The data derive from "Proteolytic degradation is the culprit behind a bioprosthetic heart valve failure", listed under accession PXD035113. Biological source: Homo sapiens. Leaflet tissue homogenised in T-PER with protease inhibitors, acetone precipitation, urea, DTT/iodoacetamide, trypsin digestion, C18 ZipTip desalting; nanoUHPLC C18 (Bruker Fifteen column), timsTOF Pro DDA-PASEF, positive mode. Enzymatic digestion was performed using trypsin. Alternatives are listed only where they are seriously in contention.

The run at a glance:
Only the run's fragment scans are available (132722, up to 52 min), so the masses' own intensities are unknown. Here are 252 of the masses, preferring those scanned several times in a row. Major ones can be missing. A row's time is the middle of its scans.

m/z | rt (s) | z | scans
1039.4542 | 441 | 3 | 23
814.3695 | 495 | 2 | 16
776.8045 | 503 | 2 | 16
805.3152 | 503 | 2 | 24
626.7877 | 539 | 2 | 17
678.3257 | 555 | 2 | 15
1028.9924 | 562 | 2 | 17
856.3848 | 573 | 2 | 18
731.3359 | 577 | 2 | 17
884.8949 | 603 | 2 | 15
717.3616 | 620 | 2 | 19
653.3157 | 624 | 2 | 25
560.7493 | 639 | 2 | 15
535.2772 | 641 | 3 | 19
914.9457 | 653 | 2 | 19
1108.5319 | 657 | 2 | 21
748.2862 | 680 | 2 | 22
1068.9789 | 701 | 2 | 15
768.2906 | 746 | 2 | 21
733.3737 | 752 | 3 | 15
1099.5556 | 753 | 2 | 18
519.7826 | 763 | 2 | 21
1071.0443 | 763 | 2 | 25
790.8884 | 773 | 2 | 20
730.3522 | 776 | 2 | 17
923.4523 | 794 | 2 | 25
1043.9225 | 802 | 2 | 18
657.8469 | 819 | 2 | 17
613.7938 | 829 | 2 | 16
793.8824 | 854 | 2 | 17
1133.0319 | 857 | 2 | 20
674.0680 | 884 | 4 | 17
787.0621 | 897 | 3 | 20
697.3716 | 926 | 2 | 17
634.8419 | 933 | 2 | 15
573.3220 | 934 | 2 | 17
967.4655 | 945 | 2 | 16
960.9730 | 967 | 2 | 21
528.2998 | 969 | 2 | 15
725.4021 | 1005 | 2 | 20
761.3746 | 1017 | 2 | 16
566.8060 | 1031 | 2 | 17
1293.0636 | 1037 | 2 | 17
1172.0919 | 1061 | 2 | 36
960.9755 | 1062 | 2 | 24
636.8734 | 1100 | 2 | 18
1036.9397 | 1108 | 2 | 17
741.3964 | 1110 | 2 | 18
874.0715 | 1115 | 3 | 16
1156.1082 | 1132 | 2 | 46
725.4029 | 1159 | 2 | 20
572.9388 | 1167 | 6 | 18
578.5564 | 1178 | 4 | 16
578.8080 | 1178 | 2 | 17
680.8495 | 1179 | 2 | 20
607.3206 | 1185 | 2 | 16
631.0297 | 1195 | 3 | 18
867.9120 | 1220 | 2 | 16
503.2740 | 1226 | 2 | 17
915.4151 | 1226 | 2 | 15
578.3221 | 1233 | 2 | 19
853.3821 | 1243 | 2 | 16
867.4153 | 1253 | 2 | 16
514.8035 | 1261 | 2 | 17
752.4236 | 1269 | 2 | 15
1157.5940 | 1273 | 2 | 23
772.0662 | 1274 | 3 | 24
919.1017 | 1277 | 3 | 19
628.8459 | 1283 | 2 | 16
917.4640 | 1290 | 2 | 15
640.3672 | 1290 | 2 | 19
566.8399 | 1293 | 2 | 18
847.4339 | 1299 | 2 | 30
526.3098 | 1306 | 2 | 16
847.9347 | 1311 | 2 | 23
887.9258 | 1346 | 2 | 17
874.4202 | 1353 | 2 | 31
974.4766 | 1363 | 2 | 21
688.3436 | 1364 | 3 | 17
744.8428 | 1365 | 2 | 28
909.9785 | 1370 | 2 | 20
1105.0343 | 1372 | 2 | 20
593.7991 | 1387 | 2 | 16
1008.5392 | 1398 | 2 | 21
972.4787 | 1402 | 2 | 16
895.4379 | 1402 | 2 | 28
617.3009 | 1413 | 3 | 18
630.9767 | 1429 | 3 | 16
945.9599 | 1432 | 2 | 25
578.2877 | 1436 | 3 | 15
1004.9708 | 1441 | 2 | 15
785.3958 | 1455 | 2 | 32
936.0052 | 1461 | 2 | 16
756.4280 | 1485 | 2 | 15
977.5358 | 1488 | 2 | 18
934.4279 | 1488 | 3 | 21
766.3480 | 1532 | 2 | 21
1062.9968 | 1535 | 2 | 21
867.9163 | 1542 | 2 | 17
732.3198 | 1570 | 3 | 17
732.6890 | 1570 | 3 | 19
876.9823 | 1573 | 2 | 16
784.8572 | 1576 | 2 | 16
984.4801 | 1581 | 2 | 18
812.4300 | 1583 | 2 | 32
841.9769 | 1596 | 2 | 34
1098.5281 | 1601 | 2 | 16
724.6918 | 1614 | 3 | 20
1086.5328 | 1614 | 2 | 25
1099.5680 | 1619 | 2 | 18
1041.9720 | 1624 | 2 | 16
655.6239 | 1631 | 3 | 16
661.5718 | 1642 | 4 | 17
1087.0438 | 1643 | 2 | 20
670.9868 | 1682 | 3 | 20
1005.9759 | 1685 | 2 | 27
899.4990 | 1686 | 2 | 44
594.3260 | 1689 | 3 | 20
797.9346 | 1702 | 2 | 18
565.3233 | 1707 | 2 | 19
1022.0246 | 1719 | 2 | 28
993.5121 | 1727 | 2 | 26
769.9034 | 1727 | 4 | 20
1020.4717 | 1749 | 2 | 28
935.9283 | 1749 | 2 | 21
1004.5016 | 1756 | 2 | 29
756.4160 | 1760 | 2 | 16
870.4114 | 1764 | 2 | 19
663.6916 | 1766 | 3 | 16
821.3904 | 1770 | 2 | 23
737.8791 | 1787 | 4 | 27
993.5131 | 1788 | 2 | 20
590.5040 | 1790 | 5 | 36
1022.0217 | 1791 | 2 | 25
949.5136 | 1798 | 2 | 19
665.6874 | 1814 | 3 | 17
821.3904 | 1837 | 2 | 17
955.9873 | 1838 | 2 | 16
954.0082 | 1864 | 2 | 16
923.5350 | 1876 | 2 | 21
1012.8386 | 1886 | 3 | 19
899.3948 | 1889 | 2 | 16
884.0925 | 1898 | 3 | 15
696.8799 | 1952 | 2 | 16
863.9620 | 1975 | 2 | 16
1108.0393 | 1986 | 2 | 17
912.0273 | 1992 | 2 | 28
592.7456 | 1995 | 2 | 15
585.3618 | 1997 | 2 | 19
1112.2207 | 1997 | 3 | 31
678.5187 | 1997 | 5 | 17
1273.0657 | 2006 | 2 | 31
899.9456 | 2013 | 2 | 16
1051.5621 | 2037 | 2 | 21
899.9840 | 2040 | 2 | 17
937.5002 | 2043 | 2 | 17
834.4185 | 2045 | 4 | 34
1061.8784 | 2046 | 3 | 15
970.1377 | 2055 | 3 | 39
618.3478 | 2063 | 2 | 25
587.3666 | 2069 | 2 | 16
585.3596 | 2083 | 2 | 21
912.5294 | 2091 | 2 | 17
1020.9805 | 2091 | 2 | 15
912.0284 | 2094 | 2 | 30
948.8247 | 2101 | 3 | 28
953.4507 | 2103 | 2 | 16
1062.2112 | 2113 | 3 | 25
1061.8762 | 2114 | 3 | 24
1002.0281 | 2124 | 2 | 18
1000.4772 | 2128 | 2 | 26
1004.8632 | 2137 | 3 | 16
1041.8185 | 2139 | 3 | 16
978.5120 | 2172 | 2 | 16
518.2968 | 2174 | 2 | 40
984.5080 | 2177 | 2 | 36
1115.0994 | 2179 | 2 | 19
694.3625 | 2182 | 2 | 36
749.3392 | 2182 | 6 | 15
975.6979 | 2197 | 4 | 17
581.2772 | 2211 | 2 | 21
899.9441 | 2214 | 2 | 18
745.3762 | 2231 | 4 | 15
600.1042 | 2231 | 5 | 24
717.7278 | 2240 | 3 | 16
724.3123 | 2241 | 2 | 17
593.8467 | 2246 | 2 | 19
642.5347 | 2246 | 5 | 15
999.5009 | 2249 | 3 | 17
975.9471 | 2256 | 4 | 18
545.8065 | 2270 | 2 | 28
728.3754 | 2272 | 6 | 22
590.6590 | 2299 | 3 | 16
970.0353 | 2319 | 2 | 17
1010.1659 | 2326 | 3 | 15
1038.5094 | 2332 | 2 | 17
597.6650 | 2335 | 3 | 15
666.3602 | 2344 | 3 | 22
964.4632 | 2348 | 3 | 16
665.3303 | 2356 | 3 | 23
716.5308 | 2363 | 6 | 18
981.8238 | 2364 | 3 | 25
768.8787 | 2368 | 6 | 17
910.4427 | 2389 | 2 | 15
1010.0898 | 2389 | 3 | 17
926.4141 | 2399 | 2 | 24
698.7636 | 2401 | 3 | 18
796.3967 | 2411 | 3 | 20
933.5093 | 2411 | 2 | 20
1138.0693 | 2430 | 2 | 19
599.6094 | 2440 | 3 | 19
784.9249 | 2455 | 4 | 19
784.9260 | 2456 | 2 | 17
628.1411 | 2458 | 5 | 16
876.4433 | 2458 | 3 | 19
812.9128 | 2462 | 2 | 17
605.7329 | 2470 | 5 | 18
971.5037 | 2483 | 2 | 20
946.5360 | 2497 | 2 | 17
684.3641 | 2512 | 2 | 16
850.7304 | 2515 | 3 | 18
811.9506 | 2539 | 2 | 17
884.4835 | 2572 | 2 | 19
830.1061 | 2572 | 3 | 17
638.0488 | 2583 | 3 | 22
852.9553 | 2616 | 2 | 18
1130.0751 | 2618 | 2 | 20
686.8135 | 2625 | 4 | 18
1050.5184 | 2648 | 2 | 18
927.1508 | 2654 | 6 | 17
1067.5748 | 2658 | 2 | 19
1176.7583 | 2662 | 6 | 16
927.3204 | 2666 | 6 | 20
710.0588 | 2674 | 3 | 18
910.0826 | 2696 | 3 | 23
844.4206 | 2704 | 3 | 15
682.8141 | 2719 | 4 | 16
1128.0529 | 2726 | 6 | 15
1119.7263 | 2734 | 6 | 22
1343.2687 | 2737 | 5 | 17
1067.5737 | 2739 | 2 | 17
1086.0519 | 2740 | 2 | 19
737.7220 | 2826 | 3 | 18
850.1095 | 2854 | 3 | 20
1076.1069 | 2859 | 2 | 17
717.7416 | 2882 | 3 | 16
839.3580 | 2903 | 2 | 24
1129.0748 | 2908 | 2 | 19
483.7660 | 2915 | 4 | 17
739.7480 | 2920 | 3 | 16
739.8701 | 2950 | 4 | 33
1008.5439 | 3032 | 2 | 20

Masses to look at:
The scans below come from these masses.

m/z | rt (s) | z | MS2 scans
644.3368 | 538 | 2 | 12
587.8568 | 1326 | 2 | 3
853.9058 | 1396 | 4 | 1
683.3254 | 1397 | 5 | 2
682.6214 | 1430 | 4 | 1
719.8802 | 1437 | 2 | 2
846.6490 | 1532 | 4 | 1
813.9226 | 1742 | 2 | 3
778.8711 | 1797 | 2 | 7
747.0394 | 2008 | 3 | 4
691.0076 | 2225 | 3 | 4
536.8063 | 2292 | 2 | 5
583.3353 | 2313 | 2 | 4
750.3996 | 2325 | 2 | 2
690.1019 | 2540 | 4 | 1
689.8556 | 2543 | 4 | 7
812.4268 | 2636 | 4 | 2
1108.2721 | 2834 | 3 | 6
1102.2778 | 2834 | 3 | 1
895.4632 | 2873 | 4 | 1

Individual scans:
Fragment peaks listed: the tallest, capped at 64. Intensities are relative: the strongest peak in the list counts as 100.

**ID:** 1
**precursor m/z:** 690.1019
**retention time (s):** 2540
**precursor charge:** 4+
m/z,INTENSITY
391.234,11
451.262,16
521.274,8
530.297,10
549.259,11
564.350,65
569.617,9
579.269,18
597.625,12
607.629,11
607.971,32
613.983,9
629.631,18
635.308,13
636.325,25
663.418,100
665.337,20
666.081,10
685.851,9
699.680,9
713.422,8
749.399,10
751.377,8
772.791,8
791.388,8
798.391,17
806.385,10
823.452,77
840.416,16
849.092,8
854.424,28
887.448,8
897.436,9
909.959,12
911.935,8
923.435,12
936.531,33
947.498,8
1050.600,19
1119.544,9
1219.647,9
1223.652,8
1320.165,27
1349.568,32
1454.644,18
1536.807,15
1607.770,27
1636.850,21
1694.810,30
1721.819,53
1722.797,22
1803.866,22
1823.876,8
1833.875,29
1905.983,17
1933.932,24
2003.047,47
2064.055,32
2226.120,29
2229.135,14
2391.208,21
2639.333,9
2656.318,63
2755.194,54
Ions assigned:
y3: 451.262
b5: 530.297
y4: 564.350
b15³⁺: 569.617
y5: 663.418
y22⁴⁺: 665.337
p-NH3⁴⁺: 685.851
y13-NH3²⁺: 751.377
y6: 823.452
b7: 840.416
y21³⁺: 854.424
y15²⁺: 909.959
y7: 936.531
y10: 1223.652
b16-H2O: 1803.866
Candidate: VPGLYYFVYHASHTAN[Deamidated]LC[Carbamidomethyl]VLLYR
Conf.: 0.80
Alternative assignments: nothing close

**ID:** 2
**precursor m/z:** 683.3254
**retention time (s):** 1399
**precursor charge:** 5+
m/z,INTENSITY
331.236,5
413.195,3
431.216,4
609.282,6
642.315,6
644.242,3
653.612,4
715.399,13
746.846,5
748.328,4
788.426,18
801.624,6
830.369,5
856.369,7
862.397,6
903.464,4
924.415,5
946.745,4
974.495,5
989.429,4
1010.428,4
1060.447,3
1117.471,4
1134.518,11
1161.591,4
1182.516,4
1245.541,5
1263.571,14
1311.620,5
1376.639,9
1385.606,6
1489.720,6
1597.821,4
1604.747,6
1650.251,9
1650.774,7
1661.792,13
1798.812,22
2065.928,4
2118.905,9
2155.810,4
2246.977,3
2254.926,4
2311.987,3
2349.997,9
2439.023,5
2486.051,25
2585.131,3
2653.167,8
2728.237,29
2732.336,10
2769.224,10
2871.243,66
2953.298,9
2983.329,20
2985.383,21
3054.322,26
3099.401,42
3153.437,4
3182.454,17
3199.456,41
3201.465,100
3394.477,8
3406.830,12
Ions assigned:
y3: 331.236
int TDLT: 431.216
y7: 788.426
y8: 903.464
y9: 974.495
y10: 1134.518
y11-H2O: 1245.541
y11: 1263.571
y12: 1376.639
y23²⁺: 1385.606
y13: 1489.720
y14: 1604.747
y28²⁺: 1650.251
y15: 1661.792
y16: 1798.812
y18: 2118.905
y21: 2486.051
y22: 2585.131
y24: 2871.243
y26: 3099.401
y27-H2O: 3182.454
Candidate: LVTDLTK[Carbamidomethyl]VHTEC[Carbamidomethyl]C[Carbamidomethyl]HGDLLEC[Carbamidomethyl]ADDRADLAK
Conf.: 0.40
Alternative assignments: [Carbamidomethyl]-LVTDLTKVHTEC[Carbamidomethyl]C[Carbamidomethyl]HGDLLEC[Carbamidomethyl]ADDRADLAK (confidence 0.15); LVTDLTKVH[Carbamidomethyl]TEC[Carbamidomethyl]C[Carbamidomethyl]HGDLLEC[Carbamidomethyl]ADDRADLAK (confidence 0.15); LVTD[Carbamidomethyl]LTKVHTEC[Carbamidomethyl]C[Carbamidomethyl]HGDLLEC[Carbamidomethyl]ADDRADLAK (confidence 0.10)

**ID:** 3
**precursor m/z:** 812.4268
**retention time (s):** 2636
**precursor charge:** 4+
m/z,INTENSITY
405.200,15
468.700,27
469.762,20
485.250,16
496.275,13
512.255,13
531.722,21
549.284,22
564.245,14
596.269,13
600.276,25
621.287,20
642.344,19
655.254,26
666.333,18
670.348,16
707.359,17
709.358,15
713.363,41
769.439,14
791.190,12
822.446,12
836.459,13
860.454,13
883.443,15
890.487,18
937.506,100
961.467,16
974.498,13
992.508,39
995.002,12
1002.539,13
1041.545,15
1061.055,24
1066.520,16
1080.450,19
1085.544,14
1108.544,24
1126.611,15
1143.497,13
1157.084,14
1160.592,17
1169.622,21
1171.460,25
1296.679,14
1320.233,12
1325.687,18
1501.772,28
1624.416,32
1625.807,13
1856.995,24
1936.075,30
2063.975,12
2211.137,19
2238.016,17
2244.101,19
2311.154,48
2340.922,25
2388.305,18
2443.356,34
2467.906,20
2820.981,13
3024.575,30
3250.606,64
Ions assigned:
y3: 485.250
y4: 600.276
y5: 713.363
y7: 961.467
b19-H2O²⁺: 1061.055
y8: 1108.544
y18: 2244.101
Candidate: LLHLEGNLLHQLHPSTFSTFTFLDYFR
Conf.: 0.60
Alternative assignments: nothing close

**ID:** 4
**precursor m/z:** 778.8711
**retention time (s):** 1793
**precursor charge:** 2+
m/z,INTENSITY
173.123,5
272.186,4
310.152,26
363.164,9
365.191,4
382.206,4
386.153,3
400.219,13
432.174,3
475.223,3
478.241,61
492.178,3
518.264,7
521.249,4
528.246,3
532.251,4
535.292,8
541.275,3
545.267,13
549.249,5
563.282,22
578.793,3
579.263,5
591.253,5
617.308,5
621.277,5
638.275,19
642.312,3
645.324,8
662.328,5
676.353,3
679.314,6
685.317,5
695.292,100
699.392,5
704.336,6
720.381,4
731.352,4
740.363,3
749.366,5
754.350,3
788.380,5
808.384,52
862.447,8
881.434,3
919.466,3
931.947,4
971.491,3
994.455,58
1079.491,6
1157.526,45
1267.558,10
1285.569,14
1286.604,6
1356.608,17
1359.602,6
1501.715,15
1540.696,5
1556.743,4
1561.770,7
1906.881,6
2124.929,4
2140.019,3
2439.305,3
Ions assigned:
y3: 310.152
int AQY: 363.164
b4-H2O: 382.206
b4: 400.219
y5: 478.241
b5-H2O: 545.267
int AQYW: 549.249
b5: 563.282
y10²⁺: 579.263
y6: 638.275
y7: 695.292
b6-H2O: 731.352
b6: 749.366
y8: 808.384
b7: 862.447
b8: 919.466
y9: 994.455
b9: 1079.491
y10: 1157.526
y11: 1285.569
y12: 1356.608
Candidate: SIAQYWLGC[Carbamidomethyl]PAPGH
Conf.: 0.99
Alternative assignments: nothing close

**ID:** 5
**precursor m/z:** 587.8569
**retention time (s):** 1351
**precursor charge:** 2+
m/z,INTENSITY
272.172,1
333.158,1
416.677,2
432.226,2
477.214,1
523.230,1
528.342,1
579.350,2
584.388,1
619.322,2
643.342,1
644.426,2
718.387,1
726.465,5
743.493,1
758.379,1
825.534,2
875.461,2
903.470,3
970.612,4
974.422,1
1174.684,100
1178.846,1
Ions assigned:
b3: 333.158
b4: 432.226
p-NH3²⁺: 579.350
y5: 644.426
y6-NH3: 726.465
y6: 743.493
y7-NH3: 825.534
y8: 970.612
Candidate: GFQVVVTLRR
Conf.: 0.90
Alternative assignments: nothing close

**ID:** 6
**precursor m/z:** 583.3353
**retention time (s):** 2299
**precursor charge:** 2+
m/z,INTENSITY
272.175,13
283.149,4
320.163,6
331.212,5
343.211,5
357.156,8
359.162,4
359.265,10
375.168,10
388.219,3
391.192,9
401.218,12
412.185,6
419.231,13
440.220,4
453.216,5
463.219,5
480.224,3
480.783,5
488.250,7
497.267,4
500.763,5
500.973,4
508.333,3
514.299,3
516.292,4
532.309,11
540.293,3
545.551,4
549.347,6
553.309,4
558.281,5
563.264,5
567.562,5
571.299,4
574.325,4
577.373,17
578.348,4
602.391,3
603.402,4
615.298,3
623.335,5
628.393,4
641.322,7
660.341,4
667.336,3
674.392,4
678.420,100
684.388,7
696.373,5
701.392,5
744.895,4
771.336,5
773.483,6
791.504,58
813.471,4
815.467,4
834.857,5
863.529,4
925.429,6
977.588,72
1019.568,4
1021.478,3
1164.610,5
Ions assigned:
int TAF: 320.163
b3-H2O: 357.156
y3: 359.265
b3: 375.168
int TWL: 401.218
int TAFV: 419.231
y8-NH3²⁺: 480.783
b4: 488.250
p-H2O²⁺: 574.325
y5: 577.373
b6: 660.341
y6: 678.420
y7-H2O: 773.483
y7: 791.504
y8: 977.588
b9: 1019.568
Candidate: STWLTAFVLK
Conf.: 0.99
Alternative assignments: nothing close

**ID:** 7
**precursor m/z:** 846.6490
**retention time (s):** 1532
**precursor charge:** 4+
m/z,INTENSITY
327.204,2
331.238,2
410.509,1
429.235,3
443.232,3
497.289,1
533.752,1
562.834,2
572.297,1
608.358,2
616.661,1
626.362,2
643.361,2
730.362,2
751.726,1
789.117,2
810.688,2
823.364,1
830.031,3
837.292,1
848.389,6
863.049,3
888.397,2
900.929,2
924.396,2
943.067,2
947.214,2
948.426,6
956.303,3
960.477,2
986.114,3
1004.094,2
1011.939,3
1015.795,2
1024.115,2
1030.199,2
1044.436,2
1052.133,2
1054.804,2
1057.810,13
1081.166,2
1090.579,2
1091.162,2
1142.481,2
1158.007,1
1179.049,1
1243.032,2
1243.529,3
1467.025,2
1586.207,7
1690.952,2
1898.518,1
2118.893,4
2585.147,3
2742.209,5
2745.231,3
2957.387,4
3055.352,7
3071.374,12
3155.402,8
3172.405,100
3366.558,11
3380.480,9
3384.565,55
Ions assigned:
y3: 331.238
b4: 429.235
y8-H2O²⁺: 443.232
b6: 643.361
y26³⁺: 1024.115
y27³⁺: 1057.810
y21²⁺: 1243.529
y27²⁺: 1586.207
y18: 2118.893
y22: 2585.147
Candidate: LVTDLTK[Formyl]VHTEC[Carbamidomethyl]C[Carbamidomethyl]HGDLLEC[Carbamidomethyl]ADDRADLAK
Conf.: 0.30
Alternative assignments: nothing close

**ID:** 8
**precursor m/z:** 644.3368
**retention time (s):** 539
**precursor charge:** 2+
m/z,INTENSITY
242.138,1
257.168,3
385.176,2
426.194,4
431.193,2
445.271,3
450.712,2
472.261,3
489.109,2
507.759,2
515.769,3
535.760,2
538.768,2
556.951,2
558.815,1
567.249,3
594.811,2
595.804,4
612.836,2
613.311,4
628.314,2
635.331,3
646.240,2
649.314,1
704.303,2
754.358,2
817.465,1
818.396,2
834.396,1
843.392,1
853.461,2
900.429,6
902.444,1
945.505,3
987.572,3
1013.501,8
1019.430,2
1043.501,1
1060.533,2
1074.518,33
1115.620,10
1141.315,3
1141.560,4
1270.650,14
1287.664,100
Ions assigned:
y4: 445.271
b9²⁺: 450.712
b6: 613.311
p-H2O²⁺: 635.331
b8: 843.392
b9: 900.429
b10: 1013.501
y10: 1115.620
b11: 1141.560
p: 1287.664
Candidate: GN[Deamidated]LRGNTEGLQK
Conf.: 0.85
Alternative assignments: GNLRGN[Deamidated]TEGLQK (confidence 0.10)

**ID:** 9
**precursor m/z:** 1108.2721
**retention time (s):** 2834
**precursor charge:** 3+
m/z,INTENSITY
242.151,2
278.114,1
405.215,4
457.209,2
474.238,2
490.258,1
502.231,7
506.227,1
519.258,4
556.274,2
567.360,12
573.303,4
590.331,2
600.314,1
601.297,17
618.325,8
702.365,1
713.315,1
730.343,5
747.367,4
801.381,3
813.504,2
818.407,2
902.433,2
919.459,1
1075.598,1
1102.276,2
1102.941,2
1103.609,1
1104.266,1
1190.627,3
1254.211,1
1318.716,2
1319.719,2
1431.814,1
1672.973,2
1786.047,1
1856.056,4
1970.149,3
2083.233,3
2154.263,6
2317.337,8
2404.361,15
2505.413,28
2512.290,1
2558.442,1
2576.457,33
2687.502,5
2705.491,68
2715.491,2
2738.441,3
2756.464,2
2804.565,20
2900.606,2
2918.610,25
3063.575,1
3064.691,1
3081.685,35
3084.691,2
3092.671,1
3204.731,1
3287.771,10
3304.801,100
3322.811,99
Ions assigned:
b2: 242.151
int YN: 278.114
b3: 405.215
b4-NH3: 502.231
int YNVE: 506.227
b4: 519.258
y5: 567.360
a5: 590.331
b5-H2O: 600.314
b5-NH3: 601.297
b5: 618.325
b6-NH3: 730.343
b6: 747.367
b7-NH3: 801.381
y7: 813.504
b7: 818.407
b8-NH3: 902.433
b8: 919.459
y9: 1075.598
p-H2O³⁺: 1102.276
y10: 1190.627
y11: 1318.716
y11+i: 1319.719
y12: 1431.814
y14: 1672.973
y15: 1786.047
y17: 1970.149
y18: 2083.233
y19: 2154.263
y20: 2317.337
y21: 2404.361
y22: 2505.413
y23-H2O: 2558.442
y23: 2576.457
y24-H2O: 2687.502
y24: 2705.491
b24-H2O: 2738.441
b24: 2756.464
y25: 2804.565
y26-H2O: 2900.606
y26: 2918.610
y27-NH3: 3064.691
y27: 3081.685
p: 3322.811
Candidate: QLYNVEATSYALLALLQLKDFDFVPPVVR
Conf.: 0.99
Alternative assignments: nothing close

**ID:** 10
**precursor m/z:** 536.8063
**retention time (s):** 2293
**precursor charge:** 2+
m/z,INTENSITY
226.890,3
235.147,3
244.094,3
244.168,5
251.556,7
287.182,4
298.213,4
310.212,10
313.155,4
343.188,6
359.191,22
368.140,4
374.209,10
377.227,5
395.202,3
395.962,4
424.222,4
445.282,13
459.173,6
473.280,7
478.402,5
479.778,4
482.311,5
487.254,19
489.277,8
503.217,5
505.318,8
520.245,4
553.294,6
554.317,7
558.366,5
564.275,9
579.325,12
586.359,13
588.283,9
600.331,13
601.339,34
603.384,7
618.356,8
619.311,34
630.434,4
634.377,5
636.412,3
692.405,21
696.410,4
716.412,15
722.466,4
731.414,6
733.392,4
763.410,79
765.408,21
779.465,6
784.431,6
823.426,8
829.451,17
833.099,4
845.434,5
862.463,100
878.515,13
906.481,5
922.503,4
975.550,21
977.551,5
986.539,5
Ions assigned:
int QD: 244.094
y2: 244.168
b3: 310.212
y3: 359.191
a4: 445.282
b4: 473.280
y4: 487.254
a5: 558.366
b5: 586.359
y5: 600.331
b6-H2O: 696.410
y6: 763.410
b7: 829.451
y7-NH3: 845.434
y7: 862.463
y8: 975.550
Candidate: PLVYIQDPK
Conf.: 0.99
Alternative assignments: nothing close

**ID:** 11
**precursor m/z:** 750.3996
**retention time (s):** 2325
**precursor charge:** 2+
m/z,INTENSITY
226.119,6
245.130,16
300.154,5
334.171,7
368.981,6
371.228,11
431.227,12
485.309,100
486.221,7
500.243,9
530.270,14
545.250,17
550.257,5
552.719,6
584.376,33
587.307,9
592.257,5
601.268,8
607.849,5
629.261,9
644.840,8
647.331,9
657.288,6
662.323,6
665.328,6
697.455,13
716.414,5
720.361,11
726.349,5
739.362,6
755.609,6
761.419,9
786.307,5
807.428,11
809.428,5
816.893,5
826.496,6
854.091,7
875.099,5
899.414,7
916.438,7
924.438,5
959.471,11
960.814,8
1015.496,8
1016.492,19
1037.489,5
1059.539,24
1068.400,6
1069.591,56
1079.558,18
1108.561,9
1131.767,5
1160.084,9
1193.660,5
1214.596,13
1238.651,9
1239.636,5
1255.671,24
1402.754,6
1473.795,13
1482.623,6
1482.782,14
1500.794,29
Ions assigned:
int PQ: 226.119
b2: 245.130
y3-NH3: 371.228
y4: 485.309
int NEEI: 486.221
b4: 545.250
y5: 584.376
y6: 697.455
b6-NH3: 786.307
y7: 826.496
b7: 916.438
b8: 1015.496
y9: 1069.591
y10-NH3: 1238.651
y10: 1255.671
y11: 1402.754
Candidate: PFWNEEIVPQIK
Conf.: 0.99
Alternative assignments: nothing close

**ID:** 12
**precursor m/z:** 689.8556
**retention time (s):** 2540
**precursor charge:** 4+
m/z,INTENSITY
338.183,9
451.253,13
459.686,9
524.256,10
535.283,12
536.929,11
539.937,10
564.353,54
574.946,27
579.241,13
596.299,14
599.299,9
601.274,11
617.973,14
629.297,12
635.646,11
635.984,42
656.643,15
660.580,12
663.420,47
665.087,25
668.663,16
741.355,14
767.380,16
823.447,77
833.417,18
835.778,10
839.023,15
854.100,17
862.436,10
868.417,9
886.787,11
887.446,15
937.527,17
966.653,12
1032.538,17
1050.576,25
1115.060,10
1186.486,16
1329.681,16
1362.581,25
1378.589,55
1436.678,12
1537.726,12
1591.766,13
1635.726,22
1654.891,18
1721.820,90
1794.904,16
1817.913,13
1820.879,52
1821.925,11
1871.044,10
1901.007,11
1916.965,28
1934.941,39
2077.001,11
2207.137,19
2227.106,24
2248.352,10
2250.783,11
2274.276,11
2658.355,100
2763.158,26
Ions assigned:
y2: 338.183
y4: 564.353
y5: 663.420
y22⁴⁺: 665.087
y6: 823.447
y21³⁺: 854.100
y17²⁺: 1032.538
y8: 1050.576
y15: 1817.913
b16: 1820.879
y16: 1916.965
y18: 2227.106
Candidate: VPGLYYFVYHASHTANLC[Carbamidomethyl]VLLYR
Conf.: 0.99
Alternative assignments: nothing close

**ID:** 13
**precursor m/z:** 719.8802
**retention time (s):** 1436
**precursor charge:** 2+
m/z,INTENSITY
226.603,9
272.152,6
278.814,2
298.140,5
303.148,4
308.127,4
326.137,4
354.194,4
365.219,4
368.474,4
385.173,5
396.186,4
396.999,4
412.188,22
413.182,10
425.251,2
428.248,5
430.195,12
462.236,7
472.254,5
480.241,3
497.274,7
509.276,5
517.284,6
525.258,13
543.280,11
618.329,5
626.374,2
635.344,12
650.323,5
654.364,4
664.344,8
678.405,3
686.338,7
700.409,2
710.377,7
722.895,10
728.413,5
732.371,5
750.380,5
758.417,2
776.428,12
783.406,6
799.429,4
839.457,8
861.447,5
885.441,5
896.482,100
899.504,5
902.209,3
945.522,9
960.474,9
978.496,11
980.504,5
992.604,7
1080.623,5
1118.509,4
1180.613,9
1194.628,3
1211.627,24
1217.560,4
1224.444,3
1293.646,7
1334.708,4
Ions assigned:
b3-NH3: 326.137
b4-H2O: 412.188
b4: 430.195
y4: 472.254
b5-H2O: 525.258
b5: 543.280
y6: 686.338
y7: 799.429
y8: 896.482
y11: 1211.627
Candidate: NLDSLPLVDTHSK
Conf.: 0.99
Alternative assignments: nothing close

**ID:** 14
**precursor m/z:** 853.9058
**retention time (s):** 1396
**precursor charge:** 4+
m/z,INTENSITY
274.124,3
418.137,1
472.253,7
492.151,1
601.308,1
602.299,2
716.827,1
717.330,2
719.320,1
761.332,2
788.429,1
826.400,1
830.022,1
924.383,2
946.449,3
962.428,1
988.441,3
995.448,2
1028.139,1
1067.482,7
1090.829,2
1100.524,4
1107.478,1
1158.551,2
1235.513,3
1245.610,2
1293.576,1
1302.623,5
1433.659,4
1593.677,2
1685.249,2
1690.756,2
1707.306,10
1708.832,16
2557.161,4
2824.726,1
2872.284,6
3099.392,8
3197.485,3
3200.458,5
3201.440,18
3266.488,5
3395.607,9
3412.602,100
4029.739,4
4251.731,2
Ions assigned: no assignments
Candidate: none found

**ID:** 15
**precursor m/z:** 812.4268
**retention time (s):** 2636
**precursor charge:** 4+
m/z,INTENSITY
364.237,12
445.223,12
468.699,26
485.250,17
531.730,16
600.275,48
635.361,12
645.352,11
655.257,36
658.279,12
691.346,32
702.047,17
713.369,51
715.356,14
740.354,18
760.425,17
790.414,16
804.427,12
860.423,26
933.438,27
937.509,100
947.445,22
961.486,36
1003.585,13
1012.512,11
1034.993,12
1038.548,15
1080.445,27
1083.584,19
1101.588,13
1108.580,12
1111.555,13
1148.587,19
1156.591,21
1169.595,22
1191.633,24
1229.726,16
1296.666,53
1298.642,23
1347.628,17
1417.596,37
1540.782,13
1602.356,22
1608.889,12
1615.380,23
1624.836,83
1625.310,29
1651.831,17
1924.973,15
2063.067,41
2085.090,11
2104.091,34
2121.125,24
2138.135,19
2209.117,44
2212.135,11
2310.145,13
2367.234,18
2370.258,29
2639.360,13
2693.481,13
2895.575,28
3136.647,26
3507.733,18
Ions assigned:
b3: 364.237
y3: 485.250
y4: 600.275
y5: 713.369
y6: 860.423
y15²⁺: 933.438
y7: 961.486
b9: 1003.585
b19-H2O: 2121.125
b21-NH3: 2370.258
Candidate: LLHLEGNLLHQLHPSTFSTFTFLDYFR
Conf.: 0.90
Alternative assignments: nothing close

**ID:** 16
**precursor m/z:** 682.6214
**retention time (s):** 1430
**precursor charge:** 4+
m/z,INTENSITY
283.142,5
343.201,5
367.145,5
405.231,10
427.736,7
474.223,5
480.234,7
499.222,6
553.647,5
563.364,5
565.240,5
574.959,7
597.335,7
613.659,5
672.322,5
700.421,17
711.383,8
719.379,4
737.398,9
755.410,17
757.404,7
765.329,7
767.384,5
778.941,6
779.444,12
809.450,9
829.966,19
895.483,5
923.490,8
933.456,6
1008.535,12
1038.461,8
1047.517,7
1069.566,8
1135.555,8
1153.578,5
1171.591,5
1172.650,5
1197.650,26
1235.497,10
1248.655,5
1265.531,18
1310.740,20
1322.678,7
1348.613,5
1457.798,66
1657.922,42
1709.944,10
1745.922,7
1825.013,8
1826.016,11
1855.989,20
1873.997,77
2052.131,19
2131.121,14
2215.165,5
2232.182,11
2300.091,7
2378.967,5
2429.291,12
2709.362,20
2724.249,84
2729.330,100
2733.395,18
Ions assigned:
b3-NH3: 283.142
b9²⁺: 427.736
y4: 563.364
b6: 597.335
y5: 700.421
b8-H2O: 737.398
b8: 755.410
b15-NH3²⁺: 757.404
y12²⁺: 778.941
b10-H2O: 923.490
b12-H2O: 1153.578
b12: 1171.591
y9: 1197.650
y10: 1310.740
y11: 1457.798
y13: 1657.922
y15-H2O: 1855.989
y15: 1873.997
y18: 2131.121
y19-NH3: 2215.165
y19: 2232.182
Candidate: NGKPVTTGVSETVFLPREDHLFRK
Conf.: 0.90
Alternative assignments: nothing close

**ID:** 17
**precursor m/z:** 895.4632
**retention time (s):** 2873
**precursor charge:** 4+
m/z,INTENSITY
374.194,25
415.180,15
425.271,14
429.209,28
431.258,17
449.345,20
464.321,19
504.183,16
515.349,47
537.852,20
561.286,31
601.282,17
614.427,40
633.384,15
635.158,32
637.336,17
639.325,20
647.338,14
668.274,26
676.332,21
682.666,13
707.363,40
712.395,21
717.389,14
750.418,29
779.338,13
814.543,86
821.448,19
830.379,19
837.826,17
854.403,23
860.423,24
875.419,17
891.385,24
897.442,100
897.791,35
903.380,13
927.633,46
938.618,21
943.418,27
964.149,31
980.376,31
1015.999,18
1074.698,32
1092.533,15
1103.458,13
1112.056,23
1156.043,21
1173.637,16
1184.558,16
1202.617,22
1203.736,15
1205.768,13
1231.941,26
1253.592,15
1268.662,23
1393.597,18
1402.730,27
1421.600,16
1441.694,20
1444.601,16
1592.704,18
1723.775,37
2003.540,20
Ions assigned:
y9²⁺: 464.321
y10²⁺: 537.852
y6: 614.427
y8: 814.543
y9: 927.633
y10: 1074.698
y11: 1203.736
Candidate: AVIDEIFQGLDANQDEQVDFQEFISLVAIALK
Conf.: 0.60
Alternative assignments: nothing close

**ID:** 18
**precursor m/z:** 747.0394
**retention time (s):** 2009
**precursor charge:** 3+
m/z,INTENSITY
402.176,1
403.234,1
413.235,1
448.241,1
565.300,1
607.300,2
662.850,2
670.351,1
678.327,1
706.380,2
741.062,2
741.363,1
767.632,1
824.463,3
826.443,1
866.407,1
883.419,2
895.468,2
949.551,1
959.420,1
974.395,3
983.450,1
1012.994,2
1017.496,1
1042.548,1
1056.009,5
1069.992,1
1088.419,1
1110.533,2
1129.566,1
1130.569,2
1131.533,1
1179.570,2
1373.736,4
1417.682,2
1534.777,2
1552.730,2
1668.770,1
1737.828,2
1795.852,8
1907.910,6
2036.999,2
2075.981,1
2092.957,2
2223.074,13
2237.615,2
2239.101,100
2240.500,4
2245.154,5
Ions assigned:
y4: 403.234
y9²⁺: 448.241
y11²⁺: 565.300
b5: 607.300
y7-NH3: 670.351
b6: 706.380
p-NH3³⁺: 741.363
b7: 866.407
b15²⁺: 883.419
y9: 895.468
y10: 1042.548
y19²⁺: 1056.009
b9: 1110.533
y11: 1129.566
b10-H2O: 1179.570
b13: 1552.730
y16: 1795.852
b17: 1907.910
b19-NH3: 2075.981
b19: 2092.957
p: 2239.101
Candidate: KSDIYVC[Carbamidomethyl]MISFAHNVAAQGK
Conf.: 0.99
Alternative assignments: nothing close

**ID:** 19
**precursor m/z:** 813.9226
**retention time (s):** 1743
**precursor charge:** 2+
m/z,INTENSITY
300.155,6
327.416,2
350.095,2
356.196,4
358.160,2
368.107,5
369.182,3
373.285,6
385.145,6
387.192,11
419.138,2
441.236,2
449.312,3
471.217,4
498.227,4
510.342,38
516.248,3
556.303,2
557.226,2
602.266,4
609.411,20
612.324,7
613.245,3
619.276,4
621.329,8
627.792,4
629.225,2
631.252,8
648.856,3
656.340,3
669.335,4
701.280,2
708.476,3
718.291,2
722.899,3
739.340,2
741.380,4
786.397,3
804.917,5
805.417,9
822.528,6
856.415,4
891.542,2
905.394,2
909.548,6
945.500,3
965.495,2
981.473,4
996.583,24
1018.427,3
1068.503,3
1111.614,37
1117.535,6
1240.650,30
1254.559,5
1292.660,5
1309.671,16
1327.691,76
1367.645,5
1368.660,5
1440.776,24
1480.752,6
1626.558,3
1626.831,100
Ions assigned:
b3: 300.155
b4-H2O: 369.182
y3: 373.285
b4: 387.192
b5-H2O: 498.227
y4: 510.342
y10²⁺: 556.303
y5: 609.411
y11-NH3²⁺: 612.324
b6-H2O: 613.245
b12-NH3²⁺: 619.276
b12²⁺: 627.792
b6: 631.252
y6: 708.476
b7: 718.291
p-H2O²⁺: 804.917
p-NH3²⁺: 805.417
y7: 822.528
y8-H2O: 891.542
y8: 909.548
y9: 996.583
b10: 1018.427
y10: 1111.614
y11: 1240.650
b12: 1254.559
y12-H2O: 1309.671
y12: 1327.691
b13: 1367.645
b13+i: 1368.660
y13: 1440.776
b14: 1480.752
p: 1626.831
Candidate: GELSEDSSNVVHLIK
Conf.: 0.99
Alternative assignments: nothing close

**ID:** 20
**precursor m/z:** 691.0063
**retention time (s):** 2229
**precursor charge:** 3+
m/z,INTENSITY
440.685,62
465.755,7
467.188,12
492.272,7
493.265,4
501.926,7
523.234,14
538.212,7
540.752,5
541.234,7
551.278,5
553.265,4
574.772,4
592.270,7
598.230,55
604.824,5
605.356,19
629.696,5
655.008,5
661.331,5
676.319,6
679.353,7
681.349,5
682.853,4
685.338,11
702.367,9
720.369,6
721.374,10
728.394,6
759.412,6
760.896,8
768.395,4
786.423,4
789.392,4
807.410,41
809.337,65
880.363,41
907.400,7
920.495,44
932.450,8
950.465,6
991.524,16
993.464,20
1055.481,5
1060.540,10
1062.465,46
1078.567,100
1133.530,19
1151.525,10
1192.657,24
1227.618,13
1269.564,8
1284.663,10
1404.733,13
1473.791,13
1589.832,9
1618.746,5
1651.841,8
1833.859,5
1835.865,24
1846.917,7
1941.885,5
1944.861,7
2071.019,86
Ions assigned:
b8²⁺: 440.685
b4: 467.188
y4: 492.272
b10²⁺: 540.752
b5: 598.230
y5: 605.356
b13²⁺: 676.319
p-NH3³⁺: 685.338
y6-H2O: 702.367
y6: 720.369
y14-H2O²⁺: 728.394
y7-H2O: 789.392
y7: 807.410
b7: 809.337
b8: 880.363
y8: 920.495
y9: 991.524
b9: 993.464
y10-H2O: 1060.540
b10-H2O: 1062.465
y10: 1078.567
b11: 1151.525
y14: 1473.791
p: 2071.019
Candidate: HVDDMPNALSALSDLHAHK
Conf.: 0.99
Alternative assignments: nothing close

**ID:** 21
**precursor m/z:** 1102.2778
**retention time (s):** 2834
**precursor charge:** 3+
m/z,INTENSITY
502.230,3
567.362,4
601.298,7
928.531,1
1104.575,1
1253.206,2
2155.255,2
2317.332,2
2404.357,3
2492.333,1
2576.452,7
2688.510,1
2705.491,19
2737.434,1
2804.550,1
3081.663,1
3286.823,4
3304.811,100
Ions assigned: no assignments
Candidate: none found

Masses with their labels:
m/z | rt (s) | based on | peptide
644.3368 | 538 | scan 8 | GN[Deamidated]LRGNTEGLQK (site uncertain)
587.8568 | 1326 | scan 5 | GFQVVVTLRR
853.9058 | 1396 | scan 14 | no label
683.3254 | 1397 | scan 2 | LVTDLTK[Carbamidomethyl]VHTEC[Carbamidomethyl]C[Carbamidomethyl]HGDLLEC[Carbamidomethyl]ADDRADLAK (only a guess)
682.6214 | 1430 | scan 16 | NGKPVTTGVSETVFLPREDHLFRK
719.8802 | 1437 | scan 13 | NLDSLPLVDTHSK
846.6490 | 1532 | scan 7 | LVTDLTK[Formyl]VHTEC[Carbamidomethyl]C[Carbamidomethyl]HGDLLEC[Carbamidomethyl]ADDRADLAK (only a guess)
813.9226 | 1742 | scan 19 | GELSEDSSNVVHLIK
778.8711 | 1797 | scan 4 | SIAQYWLGC[Carbamidomethyl]PAPGH
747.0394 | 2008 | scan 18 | KSDIYVC[Carbamidomethyl]MISFAHNVAAQGK
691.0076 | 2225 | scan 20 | HVDDMPNALSALSDLHAHK
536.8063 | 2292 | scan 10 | PLVYIQDPK
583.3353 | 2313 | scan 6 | STWLTAFVLK
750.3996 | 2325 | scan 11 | PFWNEEIVPQIK
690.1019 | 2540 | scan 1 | VPGLYYFVYHASHTAN[Deamidated]LC[Carbamidomethyl]VLLYR (uncertain)
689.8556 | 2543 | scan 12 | VPGLYYFVYHASHTANLC[Carbamidomethyl]VLLYR
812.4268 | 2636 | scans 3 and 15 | LLHLEGNLLHQLHPSTFSTFTFLDYFR
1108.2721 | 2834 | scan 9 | QLYNVEATSYALLALLQLKDFDFVPPVVR
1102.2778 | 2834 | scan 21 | no label
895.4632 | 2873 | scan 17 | AVIDEIFQGLDANQDEQVDFQEFISLVAIALK (uncertain)